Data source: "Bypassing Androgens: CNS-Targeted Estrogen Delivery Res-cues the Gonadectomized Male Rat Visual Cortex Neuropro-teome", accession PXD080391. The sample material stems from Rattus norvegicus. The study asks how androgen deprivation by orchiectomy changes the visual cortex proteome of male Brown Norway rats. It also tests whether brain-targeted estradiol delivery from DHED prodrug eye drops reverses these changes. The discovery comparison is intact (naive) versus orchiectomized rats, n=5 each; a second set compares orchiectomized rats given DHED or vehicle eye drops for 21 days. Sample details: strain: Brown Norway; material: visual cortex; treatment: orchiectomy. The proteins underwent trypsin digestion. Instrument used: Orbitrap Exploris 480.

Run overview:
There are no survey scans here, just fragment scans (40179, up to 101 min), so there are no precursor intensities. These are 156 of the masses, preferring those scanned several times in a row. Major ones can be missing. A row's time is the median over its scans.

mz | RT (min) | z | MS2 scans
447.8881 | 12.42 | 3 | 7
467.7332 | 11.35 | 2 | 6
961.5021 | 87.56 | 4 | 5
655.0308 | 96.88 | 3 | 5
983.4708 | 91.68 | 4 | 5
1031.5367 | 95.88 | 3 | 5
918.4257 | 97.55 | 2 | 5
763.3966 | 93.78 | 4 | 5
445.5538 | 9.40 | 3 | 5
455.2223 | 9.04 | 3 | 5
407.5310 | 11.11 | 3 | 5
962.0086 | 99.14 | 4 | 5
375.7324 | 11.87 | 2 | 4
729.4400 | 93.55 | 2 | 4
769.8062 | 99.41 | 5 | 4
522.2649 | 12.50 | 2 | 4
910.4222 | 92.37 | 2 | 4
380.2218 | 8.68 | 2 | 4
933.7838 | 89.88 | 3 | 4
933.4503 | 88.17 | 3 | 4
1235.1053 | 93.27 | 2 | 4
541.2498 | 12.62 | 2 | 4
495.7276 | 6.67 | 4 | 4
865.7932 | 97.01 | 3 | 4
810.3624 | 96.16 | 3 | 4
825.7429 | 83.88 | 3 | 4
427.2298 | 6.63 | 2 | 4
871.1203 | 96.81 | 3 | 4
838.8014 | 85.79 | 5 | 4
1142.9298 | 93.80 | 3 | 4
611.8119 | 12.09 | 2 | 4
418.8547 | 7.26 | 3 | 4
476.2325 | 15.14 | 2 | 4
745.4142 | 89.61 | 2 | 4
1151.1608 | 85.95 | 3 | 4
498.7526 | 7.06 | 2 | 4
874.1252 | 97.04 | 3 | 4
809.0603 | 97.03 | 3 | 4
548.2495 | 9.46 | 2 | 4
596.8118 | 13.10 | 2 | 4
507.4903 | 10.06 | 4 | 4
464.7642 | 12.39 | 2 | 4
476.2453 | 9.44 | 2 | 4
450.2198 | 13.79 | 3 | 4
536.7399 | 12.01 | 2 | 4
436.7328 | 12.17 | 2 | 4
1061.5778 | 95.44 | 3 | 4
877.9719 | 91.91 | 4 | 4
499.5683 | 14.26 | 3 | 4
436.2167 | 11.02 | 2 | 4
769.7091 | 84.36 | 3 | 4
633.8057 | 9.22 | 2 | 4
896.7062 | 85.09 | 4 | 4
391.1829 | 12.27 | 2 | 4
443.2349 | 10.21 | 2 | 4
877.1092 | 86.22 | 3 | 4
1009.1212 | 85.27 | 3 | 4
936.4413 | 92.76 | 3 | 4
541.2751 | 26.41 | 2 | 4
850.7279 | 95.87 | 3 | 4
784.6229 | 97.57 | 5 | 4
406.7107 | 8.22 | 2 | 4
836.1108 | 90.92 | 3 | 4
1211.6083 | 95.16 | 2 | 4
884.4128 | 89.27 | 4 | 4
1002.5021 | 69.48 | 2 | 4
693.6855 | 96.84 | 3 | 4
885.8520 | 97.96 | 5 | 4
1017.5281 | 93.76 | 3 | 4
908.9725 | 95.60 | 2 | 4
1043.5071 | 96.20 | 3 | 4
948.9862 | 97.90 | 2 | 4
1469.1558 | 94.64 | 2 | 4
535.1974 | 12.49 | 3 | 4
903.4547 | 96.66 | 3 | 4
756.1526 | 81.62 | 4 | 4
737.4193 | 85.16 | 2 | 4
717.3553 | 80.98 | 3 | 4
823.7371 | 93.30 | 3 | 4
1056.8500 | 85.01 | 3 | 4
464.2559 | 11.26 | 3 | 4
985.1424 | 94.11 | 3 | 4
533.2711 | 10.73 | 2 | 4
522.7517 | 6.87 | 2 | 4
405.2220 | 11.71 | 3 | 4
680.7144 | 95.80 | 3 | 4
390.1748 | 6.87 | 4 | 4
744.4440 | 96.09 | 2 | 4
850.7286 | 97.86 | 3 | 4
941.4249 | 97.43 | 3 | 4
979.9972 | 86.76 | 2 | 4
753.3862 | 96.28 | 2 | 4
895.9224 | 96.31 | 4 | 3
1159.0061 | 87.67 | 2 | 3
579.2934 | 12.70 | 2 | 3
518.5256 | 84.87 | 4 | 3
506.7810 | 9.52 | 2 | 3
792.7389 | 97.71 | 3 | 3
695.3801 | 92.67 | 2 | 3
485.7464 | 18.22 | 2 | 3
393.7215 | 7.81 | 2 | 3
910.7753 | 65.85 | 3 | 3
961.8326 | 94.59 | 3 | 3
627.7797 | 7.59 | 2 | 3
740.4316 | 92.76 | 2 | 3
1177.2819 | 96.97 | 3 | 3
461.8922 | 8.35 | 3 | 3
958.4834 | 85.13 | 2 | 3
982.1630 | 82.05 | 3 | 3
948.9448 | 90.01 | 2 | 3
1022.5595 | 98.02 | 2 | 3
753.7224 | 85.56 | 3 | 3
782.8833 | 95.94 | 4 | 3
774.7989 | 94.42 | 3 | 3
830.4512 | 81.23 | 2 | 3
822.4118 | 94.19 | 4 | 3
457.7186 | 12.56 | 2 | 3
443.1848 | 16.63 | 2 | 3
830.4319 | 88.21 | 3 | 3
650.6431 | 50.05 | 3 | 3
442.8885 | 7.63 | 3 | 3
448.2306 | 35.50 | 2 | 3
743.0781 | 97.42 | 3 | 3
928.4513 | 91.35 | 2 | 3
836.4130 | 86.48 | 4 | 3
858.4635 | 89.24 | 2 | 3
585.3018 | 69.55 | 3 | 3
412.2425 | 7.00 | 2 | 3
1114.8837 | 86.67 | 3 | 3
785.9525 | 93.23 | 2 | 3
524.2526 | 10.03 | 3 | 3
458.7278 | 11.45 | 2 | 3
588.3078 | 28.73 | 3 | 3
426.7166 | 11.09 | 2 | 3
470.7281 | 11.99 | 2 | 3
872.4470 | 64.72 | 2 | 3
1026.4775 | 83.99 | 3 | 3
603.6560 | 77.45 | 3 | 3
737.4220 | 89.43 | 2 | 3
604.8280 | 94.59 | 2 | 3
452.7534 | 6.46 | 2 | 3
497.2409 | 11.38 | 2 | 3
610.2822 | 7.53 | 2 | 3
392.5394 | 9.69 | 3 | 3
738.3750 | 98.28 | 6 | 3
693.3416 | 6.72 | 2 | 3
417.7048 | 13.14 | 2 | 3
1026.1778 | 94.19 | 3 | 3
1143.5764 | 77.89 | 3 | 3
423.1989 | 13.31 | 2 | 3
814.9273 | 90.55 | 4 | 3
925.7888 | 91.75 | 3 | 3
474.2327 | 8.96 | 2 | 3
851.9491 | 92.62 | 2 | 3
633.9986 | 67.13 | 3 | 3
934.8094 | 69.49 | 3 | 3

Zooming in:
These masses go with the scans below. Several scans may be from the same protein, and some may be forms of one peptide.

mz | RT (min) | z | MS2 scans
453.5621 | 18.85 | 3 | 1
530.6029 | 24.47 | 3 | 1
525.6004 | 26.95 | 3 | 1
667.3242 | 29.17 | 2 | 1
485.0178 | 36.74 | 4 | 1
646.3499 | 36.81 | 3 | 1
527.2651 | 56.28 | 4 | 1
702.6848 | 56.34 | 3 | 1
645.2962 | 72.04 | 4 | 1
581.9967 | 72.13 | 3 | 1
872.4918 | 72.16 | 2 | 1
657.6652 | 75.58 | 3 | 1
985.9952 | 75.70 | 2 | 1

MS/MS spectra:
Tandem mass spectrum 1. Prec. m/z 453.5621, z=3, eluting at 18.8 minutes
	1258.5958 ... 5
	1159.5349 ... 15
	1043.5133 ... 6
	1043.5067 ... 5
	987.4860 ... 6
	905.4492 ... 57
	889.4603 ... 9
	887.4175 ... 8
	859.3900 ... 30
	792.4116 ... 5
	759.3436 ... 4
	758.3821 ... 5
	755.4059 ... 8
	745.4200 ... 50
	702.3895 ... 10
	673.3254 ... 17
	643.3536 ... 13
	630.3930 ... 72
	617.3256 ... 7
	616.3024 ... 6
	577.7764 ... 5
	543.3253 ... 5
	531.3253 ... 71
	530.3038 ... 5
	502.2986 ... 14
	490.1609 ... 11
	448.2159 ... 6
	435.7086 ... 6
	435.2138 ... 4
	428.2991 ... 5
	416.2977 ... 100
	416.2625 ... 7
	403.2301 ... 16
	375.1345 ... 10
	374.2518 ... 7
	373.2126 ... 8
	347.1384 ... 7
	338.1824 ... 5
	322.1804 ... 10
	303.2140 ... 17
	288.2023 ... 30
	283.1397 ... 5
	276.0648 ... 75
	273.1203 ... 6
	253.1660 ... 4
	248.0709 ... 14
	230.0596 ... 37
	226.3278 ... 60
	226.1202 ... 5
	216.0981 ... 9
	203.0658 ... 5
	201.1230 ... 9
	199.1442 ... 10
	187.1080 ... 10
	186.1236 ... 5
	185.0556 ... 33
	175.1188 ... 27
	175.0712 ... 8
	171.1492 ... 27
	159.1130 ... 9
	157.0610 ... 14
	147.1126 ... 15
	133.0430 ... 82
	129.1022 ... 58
Fragment annotation: 159.11 a2, 175.12 y1, 187.11 b2, 303.21 y2, 322.18 y6^2+, 374.25 y3, 435.21 y8-H2O^2+, 577.78 y11-NH3^2+, 643.35 y6, 758.38 y7, 887.42 y8, 1043.51 y10, 1258.60 y12
Assignment: VSQGVEDGPDAKR selected as M+1, 0.90
From: SUMO-activating enzyme subunit 1 (Sae1, Q6AXQ0)

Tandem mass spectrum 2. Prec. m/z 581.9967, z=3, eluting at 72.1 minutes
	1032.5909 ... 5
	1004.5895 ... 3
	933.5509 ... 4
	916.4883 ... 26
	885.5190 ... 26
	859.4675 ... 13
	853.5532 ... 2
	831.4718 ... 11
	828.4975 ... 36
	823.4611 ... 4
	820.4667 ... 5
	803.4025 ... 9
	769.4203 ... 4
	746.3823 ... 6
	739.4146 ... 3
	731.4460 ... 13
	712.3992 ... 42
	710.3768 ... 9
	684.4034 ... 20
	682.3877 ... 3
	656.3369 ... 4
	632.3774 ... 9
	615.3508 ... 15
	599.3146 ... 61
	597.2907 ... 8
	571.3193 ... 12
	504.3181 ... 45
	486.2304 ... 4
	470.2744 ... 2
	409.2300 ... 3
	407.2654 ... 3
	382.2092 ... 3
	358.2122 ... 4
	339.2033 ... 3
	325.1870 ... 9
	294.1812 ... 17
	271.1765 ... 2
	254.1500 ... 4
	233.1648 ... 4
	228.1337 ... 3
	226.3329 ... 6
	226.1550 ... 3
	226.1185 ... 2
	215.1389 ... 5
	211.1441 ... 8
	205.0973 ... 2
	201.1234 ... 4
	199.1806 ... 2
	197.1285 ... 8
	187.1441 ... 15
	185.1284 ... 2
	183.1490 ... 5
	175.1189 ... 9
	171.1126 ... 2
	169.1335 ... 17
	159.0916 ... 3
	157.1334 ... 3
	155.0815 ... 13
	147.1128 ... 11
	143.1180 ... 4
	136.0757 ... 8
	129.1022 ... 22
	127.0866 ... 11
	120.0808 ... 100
Fragment annotation: 120.08 Imm-F, 127.09 internal GP-CO, 129.10 y1-H2O, 147.11 y1, 155.08 internal GP, 157.13 a2, 169.13 internal PV-CO, 183.15 internal PL-CO, 185.13 b2, 197.13 internal PV, 205.10 internal FG, 211.14 internal PL, 226.12 internal QP, 228.13 internal VQ, 254.15 internal GPV, 294.18 y2, 325.19 internal PVQ, 339.20 internal QPL, 358.21 internal PLF, 382.21 internal GPVQ, 407.27 y3, 470.27 b4, 486.23 internal AREE, 504.32 y4, 571.32 a5, 599.31 b5, 615.35 y5-NH3, 632.38 y5, 682.39 internal PVQPLF, 684.40 a6, 712.40 b6, 731.45 y6, 828.50 y7, 831.47 a7, 859.47 b7, 885.52 y8, 916.49 b8, 1032.59 y9
Assignment: IAREEIFGPVQPLFK, 0.99
From: Aldehyde dehydrogenase X, mitochondrial (Aldh1b1, Q66HF8)
Likely co-fragmented peptide: TIIDKSSEMGVENVILGMPHR, charge 4, m/z 582.30; its peaks: 175.12 y1, 215.14 b2, 409.23 y3, 597.29 y5, 710.38 y6, 823.46 y7

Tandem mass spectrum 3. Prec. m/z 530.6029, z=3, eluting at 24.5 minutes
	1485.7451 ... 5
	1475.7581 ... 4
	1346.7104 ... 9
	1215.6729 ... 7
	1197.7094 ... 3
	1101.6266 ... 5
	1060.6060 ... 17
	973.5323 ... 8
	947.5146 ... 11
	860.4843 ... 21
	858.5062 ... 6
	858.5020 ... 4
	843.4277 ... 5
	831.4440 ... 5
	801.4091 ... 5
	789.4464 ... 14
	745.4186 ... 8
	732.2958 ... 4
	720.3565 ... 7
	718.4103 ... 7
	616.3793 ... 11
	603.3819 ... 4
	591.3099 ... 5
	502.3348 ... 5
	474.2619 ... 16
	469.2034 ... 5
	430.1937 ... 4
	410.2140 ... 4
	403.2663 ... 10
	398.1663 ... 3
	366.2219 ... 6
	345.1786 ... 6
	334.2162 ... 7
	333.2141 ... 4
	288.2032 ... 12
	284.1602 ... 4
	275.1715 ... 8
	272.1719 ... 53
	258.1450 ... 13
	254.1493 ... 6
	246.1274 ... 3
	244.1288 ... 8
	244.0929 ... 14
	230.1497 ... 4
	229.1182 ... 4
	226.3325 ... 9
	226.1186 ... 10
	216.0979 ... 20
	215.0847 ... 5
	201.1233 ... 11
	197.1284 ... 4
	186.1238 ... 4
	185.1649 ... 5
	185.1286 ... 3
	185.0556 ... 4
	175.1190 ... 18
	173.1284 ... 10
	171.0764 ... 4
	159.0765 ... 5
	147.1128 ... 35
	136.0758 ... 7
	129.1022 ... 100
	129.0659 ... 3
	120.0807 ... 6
Fragment annotation: 129.10 y1-H2O, 147.11 y1, 216.10 a2, 244.09 b2, 258.15 y2-NH3, 275.17 y2, 403.27 y3, 502.33 y4, 616.38 y5, 732.30 b6, 745.42 y6, 858.51 y7, 973.53 y8, 1101.63 y9, 1215.67 y10, 1346.71 y11, 1475.76 y12
Assignment: NEMNKDLENVKQK, 0.99
From: Apolipoprotein A-I (Apoa1, P04639)

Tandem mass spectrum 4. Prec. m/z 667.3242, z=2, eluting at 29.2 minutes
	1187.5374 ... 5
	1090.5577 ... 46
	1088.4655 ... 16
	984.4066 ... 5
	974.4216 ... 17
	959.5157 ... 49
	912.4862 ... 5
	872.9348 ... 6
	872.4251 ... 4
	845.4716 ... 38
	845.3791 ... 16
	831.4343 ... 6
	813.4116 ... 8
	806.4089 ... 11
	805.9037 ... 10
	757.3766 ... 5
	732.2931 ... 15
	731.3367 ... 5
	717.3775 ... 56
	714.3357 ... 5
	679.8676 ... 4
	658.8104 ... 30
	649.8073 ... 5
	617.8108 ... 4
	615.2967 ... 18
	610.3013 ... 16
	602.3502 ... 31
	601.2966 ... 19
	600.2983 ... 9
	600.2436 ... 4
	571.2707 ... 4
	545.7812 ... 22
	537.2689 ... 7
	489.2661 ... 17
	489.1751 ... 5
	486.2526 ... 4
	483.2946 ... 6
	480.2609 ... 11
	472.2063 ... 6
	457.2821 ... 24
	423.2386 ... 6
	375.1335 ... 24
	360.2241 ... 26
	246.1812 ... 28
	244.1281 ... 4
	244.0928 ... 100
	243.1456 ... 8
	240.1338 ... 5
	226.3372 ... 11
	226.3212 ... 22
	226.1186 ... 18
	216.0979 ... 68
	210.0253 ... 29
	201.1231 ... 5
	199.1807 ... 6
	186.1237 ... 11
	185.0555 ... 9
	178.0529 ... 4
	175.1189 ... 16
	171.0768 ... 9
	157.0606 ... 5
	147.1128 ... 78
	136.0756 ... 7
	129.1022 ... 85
Compared with scan 3, the neutral mass is about 256.15 Da lighter. Recurring here: that scan's b2, b6 and y1. Shifted by that mass: scan 3's y4 to 246.18 (y2 here), y5 to 360.22 (y3 here), y6 to 489.27 (y4 here), y7 to 602.35 (y5 here), y8 to 717.38 (y6 here).
Fragment annotation: 129.10 y1-H2O, 147.11 y1, 216.10 a2, 243.15 internal NK, 244.09 b2, 244.13 internal KD, 246.18 y2, 360.22 y3, 375.13 b3, 423.24 y7^2+, 472.21 internal DLEN, 480.26 y8^2+, 486.25 internal KDLE, 489.18 b4, 489.27 y4, 537.27 y9-NH3^2+, 545.78 y9^2+, 600.24 b5-NH3, 601.30 y10-H2O^2+, 602.35 y5, 610.30 y10^2+, 658.81 precursor-NH3^2+, 717.38 y6, 732.29 b6, 845.38 b7, 845.47 y7, 959.52 y8, 974.42 b8, 1088.47 b9, 1090.56 y9, 1187.54 b10
Assignment: NEMNKDLENVK, 0.99
From: Apolipoprotein A-I (Apoa1, P04639)

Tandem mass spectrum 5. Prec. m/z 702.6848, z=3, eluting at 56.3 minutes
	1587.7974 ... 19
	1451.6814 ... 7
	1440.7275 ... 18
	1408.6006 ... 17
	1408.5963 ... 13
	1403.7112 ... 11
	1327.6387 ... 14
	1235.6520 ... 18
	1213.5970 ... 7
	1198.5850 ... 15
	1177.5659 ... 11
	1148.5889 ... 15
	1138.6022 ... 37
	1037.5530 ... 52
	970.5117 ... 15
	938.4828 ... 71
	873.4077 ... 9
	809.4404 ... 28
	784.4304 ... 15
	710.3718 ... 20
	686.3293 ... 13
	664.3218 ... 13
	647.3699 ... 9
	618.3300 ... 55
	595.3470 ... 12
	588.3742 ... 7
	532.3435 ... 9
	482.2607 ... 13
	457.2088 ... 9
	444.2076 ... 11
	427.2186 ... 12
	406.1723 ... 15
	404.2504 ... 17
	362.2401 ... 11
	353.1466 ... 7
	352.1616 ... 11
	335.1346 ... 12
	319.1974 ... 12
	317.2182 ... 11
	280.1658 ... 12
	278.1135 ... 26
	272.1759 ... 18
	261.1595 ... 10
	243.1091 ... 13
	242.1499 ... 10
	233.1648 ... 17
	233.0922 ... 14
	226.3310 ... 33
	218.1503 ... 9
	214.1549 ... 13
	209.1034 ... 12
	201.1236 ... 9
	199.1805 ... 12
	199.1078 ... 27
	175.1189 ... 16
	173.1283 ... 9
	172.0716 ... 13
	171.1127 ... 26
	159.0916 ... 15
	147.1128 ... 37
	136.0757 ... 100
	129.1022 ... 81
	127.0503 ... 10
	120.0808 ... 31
Fragment annotation: 120.08 Imm-F, 129.10 y1-H2O, 136.08 Imm-Y, 147.11 y1, 159.09 Imm-W, 278.11 b2, 362.24 y3, 406.17 b3, 532.34 y5, 647.37 y6, 664.32 y11^2+, 784.43 y7, 970.51 y8, 1213.60 y10, 1327.64 y11, 1440.73 y12, 1587.80 y13
Assignment: YNQLFINNEWHDAVSKK, 0.99
From: Aldehyde dehydrogenase X, mitochondrial (Aldh1b1, Q66HF8)

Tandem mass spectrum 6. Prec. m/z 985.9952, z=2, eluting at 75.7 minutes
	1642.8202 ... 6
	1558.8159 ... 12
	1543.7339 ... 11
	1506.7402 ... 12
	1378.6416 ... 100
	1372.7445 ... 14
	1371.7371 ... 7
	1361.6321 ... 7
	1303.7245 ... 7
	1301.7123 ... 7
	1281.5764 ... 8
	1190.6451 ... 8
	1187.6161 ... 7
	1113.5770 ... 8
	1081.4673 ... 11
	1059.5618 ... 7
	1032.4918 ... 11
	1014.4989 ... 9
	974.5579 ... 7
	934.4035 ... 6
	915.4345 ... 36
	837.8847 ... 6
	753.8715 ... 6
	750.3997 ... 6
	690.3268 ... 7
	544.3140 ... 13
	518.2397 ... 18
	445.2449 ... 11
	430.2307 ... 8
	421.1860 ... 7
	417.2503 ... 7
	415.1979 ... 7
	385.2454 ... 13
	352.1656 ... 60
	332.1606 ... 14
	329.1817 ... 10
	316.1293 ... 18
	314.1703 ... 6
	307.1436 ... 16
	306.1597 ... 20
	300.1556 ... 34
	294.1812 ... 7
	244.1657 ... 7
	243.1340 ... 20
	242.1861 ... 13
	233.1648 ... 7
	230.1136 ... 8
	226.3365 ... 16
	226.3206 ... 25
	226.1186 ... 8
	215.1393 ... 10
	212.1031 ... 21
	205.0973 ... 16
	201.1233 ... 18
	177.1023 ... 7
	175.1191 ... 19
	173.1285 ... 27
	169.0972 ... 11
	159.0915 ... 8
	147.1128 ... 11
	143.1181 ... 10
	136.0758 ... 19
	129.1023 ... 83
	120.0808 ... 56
Fragment annotation: 120.08 Imm-F, 175.12 y1, 177.10 a2, 205.10 b2, 306.16 y2, 352.17 b3, 421.19 y3, 445.24 internal PTVF, 753.87 y13^2+, 934.40 y8, 1081.47 y9, 1190.65 b11-H2O, 1378.64 y12, 1506.74 y13
Assignment: GFFIKPTVFGNVQDDMR, 0.99
From: Aldehyde dehydrogenase X, mitochondrial (Aldh1b1, Q66HF8)

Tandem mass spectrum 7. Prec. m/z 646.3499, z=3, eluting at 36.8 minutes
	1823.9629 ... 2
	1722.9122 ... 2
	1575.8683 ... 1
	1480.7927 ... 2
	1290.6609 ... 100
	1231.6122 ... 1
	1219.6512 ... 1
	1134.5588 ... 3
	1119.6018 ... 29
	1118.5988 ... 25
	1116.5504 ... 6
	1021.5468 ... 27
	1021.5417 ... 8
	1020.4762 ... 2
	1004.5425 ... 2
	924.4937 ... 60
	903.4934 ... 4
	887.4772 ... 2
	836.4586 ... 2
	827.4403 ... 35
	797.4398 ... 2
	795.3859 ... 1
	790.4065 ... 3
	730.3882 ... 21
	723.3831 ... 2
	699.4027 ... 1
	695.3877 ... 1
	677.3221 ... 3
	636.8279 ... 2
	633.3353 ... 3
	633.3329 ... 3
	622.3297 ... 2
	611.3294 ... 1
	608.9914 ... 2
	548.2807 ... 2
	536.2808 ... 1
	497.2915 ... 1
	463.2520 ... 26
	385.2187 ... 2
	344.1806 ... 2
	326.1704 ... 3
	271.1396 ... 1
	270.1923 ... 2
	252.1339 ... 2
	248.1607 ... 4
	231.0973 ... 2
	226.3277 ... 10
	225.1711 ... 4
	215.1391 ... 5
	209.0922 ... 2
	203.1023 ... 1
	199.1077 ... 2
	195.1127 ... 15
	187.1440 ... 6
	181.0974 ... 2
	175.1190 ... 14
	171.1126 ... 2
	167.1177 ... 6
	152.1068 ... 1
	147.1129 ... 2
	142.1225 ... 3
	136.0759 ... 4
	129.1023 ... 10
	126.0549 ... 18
Fragment annotation: 129.10 y1-H2O, 136.08 Imm-Y, 147.11 y1, 187.14 a2, 215.14 b2, 248.16 y2, 326.17 b3-H2O, 344.18 b3, 385.22 y3, 548.28 y4, 677.32 y5, 695.39 b12^2+, 699.40 b6, 790.41 y6, 797.44 y13^2+, 836.46 b7, 903.49 y7, 1004.54 y8, 1480.79 y12, 1575.87 y13-H2O, 1722.91 y14, 1823.96 y15
Assignment: LTEIKNHPTLIEYHTK, 0.90
From: Apolipoprotein A-I (Apoa1, P04639)

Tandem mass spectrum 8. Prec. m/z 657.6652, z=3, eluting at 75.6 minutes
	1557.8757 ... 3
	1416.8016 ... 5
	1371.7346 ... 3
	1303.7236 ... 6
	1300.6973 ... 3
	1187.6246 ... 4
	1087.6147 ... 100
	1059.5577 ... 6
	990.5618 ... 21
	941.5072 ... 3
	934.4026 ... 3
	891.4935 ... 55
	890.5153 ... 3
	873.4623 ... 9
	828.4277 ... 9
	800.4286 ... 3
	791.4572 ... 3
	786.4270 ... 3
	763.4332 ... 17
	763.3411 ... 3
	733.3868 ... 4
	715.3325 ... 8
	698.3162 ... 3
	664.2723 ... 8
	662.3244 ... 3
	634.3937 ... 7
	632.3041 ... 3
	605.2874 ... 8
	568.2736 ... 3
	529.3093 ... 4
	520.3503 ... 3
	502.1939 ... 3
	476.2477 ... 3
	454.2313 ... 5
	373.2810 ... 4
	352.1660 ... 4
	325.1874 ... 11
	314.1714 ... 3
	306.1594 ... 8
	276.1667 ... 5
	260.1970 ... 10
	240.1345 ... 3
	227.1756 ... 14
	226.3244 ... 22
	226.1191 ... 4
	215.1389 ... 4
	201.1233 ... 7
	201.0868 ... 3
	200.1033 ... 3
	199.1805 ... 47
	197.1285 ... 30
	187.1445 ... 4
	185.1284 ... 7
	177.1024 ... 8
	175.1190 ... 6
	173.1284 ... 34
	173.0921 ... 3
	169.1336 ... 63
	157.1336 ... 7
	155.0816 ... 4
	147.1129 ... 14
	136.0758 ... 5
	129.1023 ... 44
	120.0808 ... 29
Same neutral mass as scan 6, in a different charge state and at about the same time. The peaks in common include scan 6's b3, y1, y2 and y8.
Fragment annotation: 120.08 Imm-F, 175.12 y1, 177.10 a2, 306.16 y2, 352.17 b3, 664.27 y5, 763.34 y6, 890.52 b8, 934.40 y8
Assignment: GFFIKPTVFGNVQDDMR, 0.90
From: Aldehyde dehydrogenase X, mitochondrial (Aldh1b1, Q66HF8)
Likely co-fragmented peptide: LLPVQENFLLK, charge 2, m/z 657.40; its peaks: 147.11 y1, 227.18 b2, 260.20 y2, 373.28 y3, 520.35 y4, 634.39 y5, 763.43 y6, 891.49 y7, 941.51 b8, 990.56 y8, 1087.61 y9

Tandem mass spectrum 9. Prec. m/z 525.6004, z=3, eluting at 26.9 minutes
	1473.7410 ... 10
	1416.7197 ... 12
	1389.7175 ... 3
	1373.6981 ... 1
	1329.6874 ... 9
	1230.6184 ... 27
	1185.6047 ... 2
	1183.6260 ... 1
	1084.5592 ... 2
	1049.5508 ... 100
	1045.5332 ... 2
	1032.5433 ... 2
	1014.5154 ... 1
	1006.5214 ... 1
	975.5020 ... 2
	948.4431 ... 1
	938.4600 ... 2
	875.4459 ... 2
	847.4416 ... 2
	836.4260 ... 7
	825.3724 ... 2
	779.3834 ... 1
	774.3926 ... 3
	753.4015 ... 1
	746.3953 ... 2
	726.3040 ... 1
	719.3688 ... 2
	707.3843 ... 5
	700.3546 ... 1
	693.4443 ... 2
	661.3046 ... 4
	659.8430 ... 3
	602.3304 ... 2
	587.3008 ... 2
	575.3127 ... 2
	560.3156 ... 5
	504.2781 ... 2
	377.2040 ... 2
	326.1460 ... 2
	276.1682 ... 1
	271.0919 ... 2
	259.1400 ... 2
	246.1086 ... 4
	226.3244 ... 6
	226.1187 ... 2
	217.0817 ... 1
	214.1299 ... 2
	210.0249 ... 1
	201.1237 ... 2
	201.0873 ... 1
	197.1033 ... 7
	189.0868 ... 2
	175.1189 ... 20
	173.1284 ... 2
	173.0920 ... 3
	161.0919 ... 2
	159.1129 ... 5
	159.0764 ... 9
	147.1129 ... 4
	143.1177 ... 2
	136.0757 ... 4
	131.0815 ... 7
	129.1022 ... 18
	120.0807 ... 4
Fragment annotation: 131.08 a2, 159.08 b2, 175.12 y1, 246.11 b3, 504.28 y4, 575.31 y5, 587.30 y10^2+, 700.35 y13-NH3^2+, 1045.53 y9, 1230.62 y11, 1329.69 y12, 1416.72 y13, 1473.74 y14
Assignment: TGSVGQNRAEASLER, 0.99
From: SUMO-activating enzyme subunit 1 (Sae1, Q6AXQ0)
Likely co-fragmented peptide: GREFGNLTR, charge 2, m/z 525.28; its peaks: 214.13 b2, 276.17 y2, 560.32 y5, 661.30 b6, 707.38 y6, 774.39 b7, 836.43 y7

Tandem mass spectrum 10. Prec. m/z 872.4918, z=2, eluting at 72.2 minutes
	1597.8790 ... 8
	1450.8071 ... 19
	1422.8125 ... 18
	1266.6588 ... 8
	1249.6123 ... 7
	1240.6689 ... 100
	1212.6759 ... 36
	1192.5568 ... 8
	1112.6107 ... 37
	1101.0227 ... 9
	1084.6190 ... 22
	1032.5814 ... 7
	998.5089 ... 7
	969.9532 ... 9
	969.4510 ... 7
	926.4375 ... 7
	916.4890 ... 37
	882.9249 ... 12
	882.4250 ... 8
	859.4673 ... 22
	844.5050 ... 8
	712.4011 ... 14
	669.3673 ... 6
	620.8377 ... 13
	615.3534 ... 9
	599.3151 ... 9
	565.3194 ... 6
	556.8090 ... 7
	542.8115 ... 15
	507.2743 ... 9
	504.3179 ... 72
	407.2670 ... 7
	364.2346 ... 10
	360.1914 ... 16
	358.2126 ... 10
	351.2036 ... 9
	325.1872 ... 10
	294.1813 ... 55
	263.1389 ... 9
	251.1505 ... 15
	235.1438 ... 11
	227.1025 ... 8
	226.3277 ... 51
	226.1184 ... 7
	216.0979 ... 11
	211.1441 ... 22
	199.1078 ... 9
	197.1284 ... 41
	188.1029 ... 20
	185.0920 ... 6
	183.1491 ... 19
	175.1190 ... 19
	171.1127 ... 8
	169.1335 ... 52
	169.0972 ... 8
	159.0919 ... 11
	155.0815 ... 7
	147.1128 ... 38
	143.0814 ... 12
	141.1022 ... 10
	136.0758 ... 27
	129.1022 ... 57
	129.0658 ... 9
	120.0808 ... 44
The same neutral mass as scan 2, in a different charge state and at about the same time. Recurring here: that scan's b6, b7, b8, y1, y2, y3, y4 and y9.
Fragment annotation: 120.08 Imm-F, 129.10 y1-H2O, 147.11 y1, 155.08 internal GP, 169.13 internal PV-CO, 183.15 internal PL-CO, 197.13 internal PV, 211.14 internal PL, 226.12 internal QP, 294.18 y2, 325.19 internal PVQ, 358.21 internal PLF, 407.27 y3, 504.32 y4, 507.27 b9^2+, 556.81 b10^2+, 599.32 b5, 615.35 y5-NH3, 620.84 b11^2+, 669.37 b12^2+, 712.40 b6, 859.47 b7, 916.49 b8, 1032.58 y9, 1084.62 a10, 1112.61 b10, 1212.68 a11, 1240.67 b11, 1422.81 a13, 1450.81 b13, 1597.88 b14
Assignment: IAREEIFGPVQPLFK, 0.99
From: Aldehyde dehydrogenase X, mitochondrial (Aldh1b1, Q66HF8)

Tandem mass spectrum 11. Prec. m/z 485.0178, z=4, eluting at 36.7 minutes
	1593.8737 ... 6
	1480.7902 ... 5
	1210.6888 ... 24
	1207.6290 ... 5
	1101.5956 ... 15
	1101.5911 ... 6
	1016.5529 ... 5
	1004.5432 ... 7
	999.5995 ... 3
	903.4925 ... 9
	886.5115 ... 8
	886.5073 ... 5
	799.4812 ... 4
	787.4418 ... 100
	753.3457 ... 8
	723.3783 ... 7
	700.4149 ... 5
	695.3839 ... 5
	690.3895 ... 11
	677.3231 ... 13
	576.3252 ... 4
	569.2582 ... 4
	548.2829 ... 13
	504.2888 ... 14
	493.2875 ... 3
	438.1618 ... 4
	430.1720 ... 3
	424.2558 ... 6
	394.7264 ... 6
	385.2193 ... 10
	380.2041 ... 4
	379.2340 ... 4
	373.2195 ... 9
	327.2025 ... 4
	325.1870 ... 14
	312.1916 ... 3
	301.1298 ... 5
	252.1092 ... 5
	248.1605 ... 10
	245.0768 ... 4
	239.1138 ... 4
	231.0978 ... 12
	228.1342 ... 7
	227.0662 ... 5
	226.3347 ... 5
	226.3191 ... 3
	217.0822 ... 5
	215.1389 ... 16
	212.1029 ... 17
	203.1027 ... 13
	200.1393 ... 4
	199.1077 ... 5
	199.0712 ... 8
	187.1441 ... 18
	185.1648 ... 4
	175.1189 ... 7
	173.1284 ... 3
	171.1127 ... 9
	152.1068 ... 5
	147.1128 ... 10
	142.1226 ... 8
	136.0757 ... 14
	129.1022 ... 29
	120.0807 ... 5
Same neutral mass as scan 7, at another charge and at about the same time. Recurring here: scan 7's y1, y2, y3, y4, y5, y7, y8 and y12.
Fragment annotation: 129.10 y1-H2O, 136.08 Imm-Y, 147.11 y1, 187.14 a2, 215.14 b2, 248.16 y2, 312.19 internal PTL, 380.20 internal KNH, 385.22 y3, 430.17 internal EYH, 493.29 internal IKNH, 548.28 y4, 677.32 y5, 695.38 b12^2+, 903.49 y7, 1004.54 y8, 1016.55 b9-H2O, 1101.60 y9, 1480.79 y12, 1593.87 y13
Assignment: LTEIKNHPTLIEYHTK, 0.99
From: Apolipoprotein A-I (Apoa1, P04639)
Likely co-fragmented peptide: EDPNLVPSVSNKR, charge 3, m/z 485.59; its peaks: 175.12 y1, 245.08 b2, 504.29 y4, 569.26 b5, 690.39 y6, 787.44 y7, 886.51 y8, 999.60 y9, 1210.69 y11

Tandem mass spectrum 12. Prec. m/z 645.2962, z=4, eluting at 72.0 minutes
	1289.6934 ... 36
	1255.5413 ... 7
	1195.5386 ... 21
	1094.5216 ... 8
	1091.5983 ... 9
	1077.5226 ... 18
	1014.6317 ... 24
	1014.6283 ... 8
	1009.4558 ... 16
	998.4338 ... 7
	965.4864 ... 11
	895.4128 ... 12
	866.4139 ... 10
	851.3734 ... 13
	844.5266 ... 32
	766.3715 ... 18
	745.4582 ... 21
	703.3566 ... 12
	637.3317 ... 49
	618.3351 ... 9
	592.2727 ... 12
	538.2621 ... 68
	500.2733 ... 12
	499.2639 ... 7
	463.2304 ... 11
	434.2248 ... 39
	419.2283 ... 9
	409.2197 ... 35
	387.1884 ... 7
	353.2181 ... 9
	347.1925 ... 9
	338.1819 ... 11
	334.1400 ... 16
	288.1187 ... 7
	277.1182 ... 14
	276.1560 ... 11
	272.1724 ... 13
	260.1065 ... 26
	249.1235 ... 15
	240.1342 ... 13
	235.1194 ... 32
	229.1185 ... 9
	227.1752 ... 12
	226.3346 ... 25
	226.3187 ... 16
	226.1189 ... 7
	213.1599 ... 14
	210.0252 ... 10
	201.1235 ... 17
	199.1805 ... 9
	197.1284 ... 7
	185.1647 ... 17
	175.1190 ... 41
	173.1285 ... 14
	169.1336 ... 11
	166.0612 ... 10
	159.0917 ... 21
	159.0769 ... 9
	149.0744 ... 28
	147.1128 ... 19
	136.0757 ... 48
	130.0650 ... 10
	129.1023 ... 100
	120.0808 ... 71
Fragment annotation: 120.08 Imm-F, 136.08 Imm-Y, 159.09 Imm-W, 175.12 y1, 260.11 b2, 338.18 y2, 409.22 y3, 463.23 internal PHLD, 538.26 y4, 592.27 internal PHLDE, 637.33 y5, 766.37 y6, 851.37 b7, 895.41 y7, 998.43 b8, 1009.46 y8, 1195.54 y9, 1255.54 b10
Assignment: MQPHLDEFQEKWNEEVEAYR, 0.99
From: Apolipoprotein A-I (Apoa1, P04639)

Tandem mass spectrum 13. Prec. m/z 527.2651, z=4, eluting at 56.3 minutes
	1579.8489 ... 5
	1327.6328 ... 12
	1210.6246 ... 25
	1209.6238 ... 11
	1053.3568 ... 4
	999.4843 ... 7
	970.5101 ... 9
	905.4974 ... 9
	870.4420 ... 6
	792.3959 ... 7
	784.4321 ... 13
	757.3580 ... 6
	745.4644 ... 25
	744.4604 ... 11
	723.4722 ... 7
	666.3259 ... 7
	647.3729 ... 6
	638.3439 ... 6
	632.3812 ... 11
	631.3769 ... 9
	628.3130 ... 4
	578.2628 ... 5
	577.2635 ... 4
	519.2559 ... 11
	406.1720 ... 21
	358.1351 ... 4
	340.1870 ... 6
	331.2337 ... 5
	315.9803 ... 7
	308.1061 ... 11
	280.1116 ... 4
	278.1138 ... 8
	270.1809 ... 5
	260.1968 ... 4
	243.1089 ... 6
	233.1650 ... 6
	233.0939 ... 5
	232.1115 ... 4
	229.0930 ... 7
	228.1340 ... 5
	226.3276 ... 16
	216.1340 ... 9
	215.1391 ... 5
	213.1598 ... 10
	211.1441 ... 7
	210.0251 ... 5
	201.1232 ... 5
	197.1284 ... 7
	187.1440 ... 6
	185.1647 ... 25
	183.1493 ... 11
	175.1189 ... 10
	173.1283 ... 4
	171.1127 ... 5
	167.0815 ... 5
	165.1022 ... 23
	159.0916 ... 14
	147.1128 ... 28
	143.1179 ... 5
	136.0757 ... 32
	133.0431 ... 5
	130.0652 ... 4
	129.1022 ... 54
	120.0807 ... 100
The same neutral mass as scan 5, at another charge and at about the same time. Recurring here: scan 5's b2, b3, y1, y6, y7, y8 and y11.
Fragment annotation: 120.08 Imm-F, 129.10 y1-H2O, 136.08 Imm-Y, 147.11 y1, 159.09 Imm-W, 278.11 b2, 358.14 internal NNE, 406.17 b3, 519.26 b4, 647.37 y6, 666.33 b5, 784.43 y7, 970.51 y8, 1327.63 y11
Assignment: YNQLFINNEWHDAVSKK, 0.99
From: Aldehyde dehydrogenase X, mitochondrial (Aldh1b1, Q66HF8)

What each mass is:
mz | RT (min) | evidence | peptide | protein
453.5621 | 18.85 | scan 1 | VSQGVEDGPDAKR selected as M+1 | Sae1
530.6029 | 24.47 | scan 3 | NEMNKDLENVKQK | Apoa1
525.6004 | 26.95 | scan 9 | TGSVGQNRAEASLER | Sae1
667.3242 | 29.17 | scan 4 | NEMNKDLENVK | Apoa1
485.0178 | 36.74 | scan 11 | LTEIKNHPTLIEYHTK | Apoa1
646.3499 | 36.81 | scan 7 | LTEIKNHPTLIEYHTK | Apoa1
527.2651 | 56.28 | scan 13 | YNQLFINNEWHDAVSKK | Aldh1b1
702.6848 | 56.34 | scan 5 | YNQLFINNEWHDAVSKK | Aldh1b1
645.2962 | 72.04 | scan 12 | MQPHLDEFQEKWNEEVEAYR | Apoa1
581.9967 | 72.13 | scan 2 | IAREEIFGPVQPLFK | Aldh1b1
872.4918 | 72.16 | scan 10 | IAREEIFGPVQPLFK | Aldh1b1
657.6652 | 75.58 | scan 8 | GFFIKPTVFGNVQDDMR | Aldh1b1
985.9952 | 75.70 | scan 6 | GFFIKPTVFGNVQDDMR | Aldh1b1

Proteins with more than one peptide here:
- Scans 1 and 9: 2 peptides of SUMO-activating enzyme subunit 1 (Sae1, Q6AXQ0). These scans cover residues 87-101 and 187-199 of its 349 residues.
- Scans 2, 5, 6, 8, 10 and 13: 3 peptides of Aldehyde dehydrogenase X, mitochondrial (Aldh1b1, Q66HF8). These scans cover residues 38-54 and 397-428 of its 519 residues.
- Scans 3, 4, 7, 11 and 12: 4 peptides of Apolipoprotein A-I (Apoa1, P04639). These scans cover residues 107-139 and 197-212 of its 259 residues.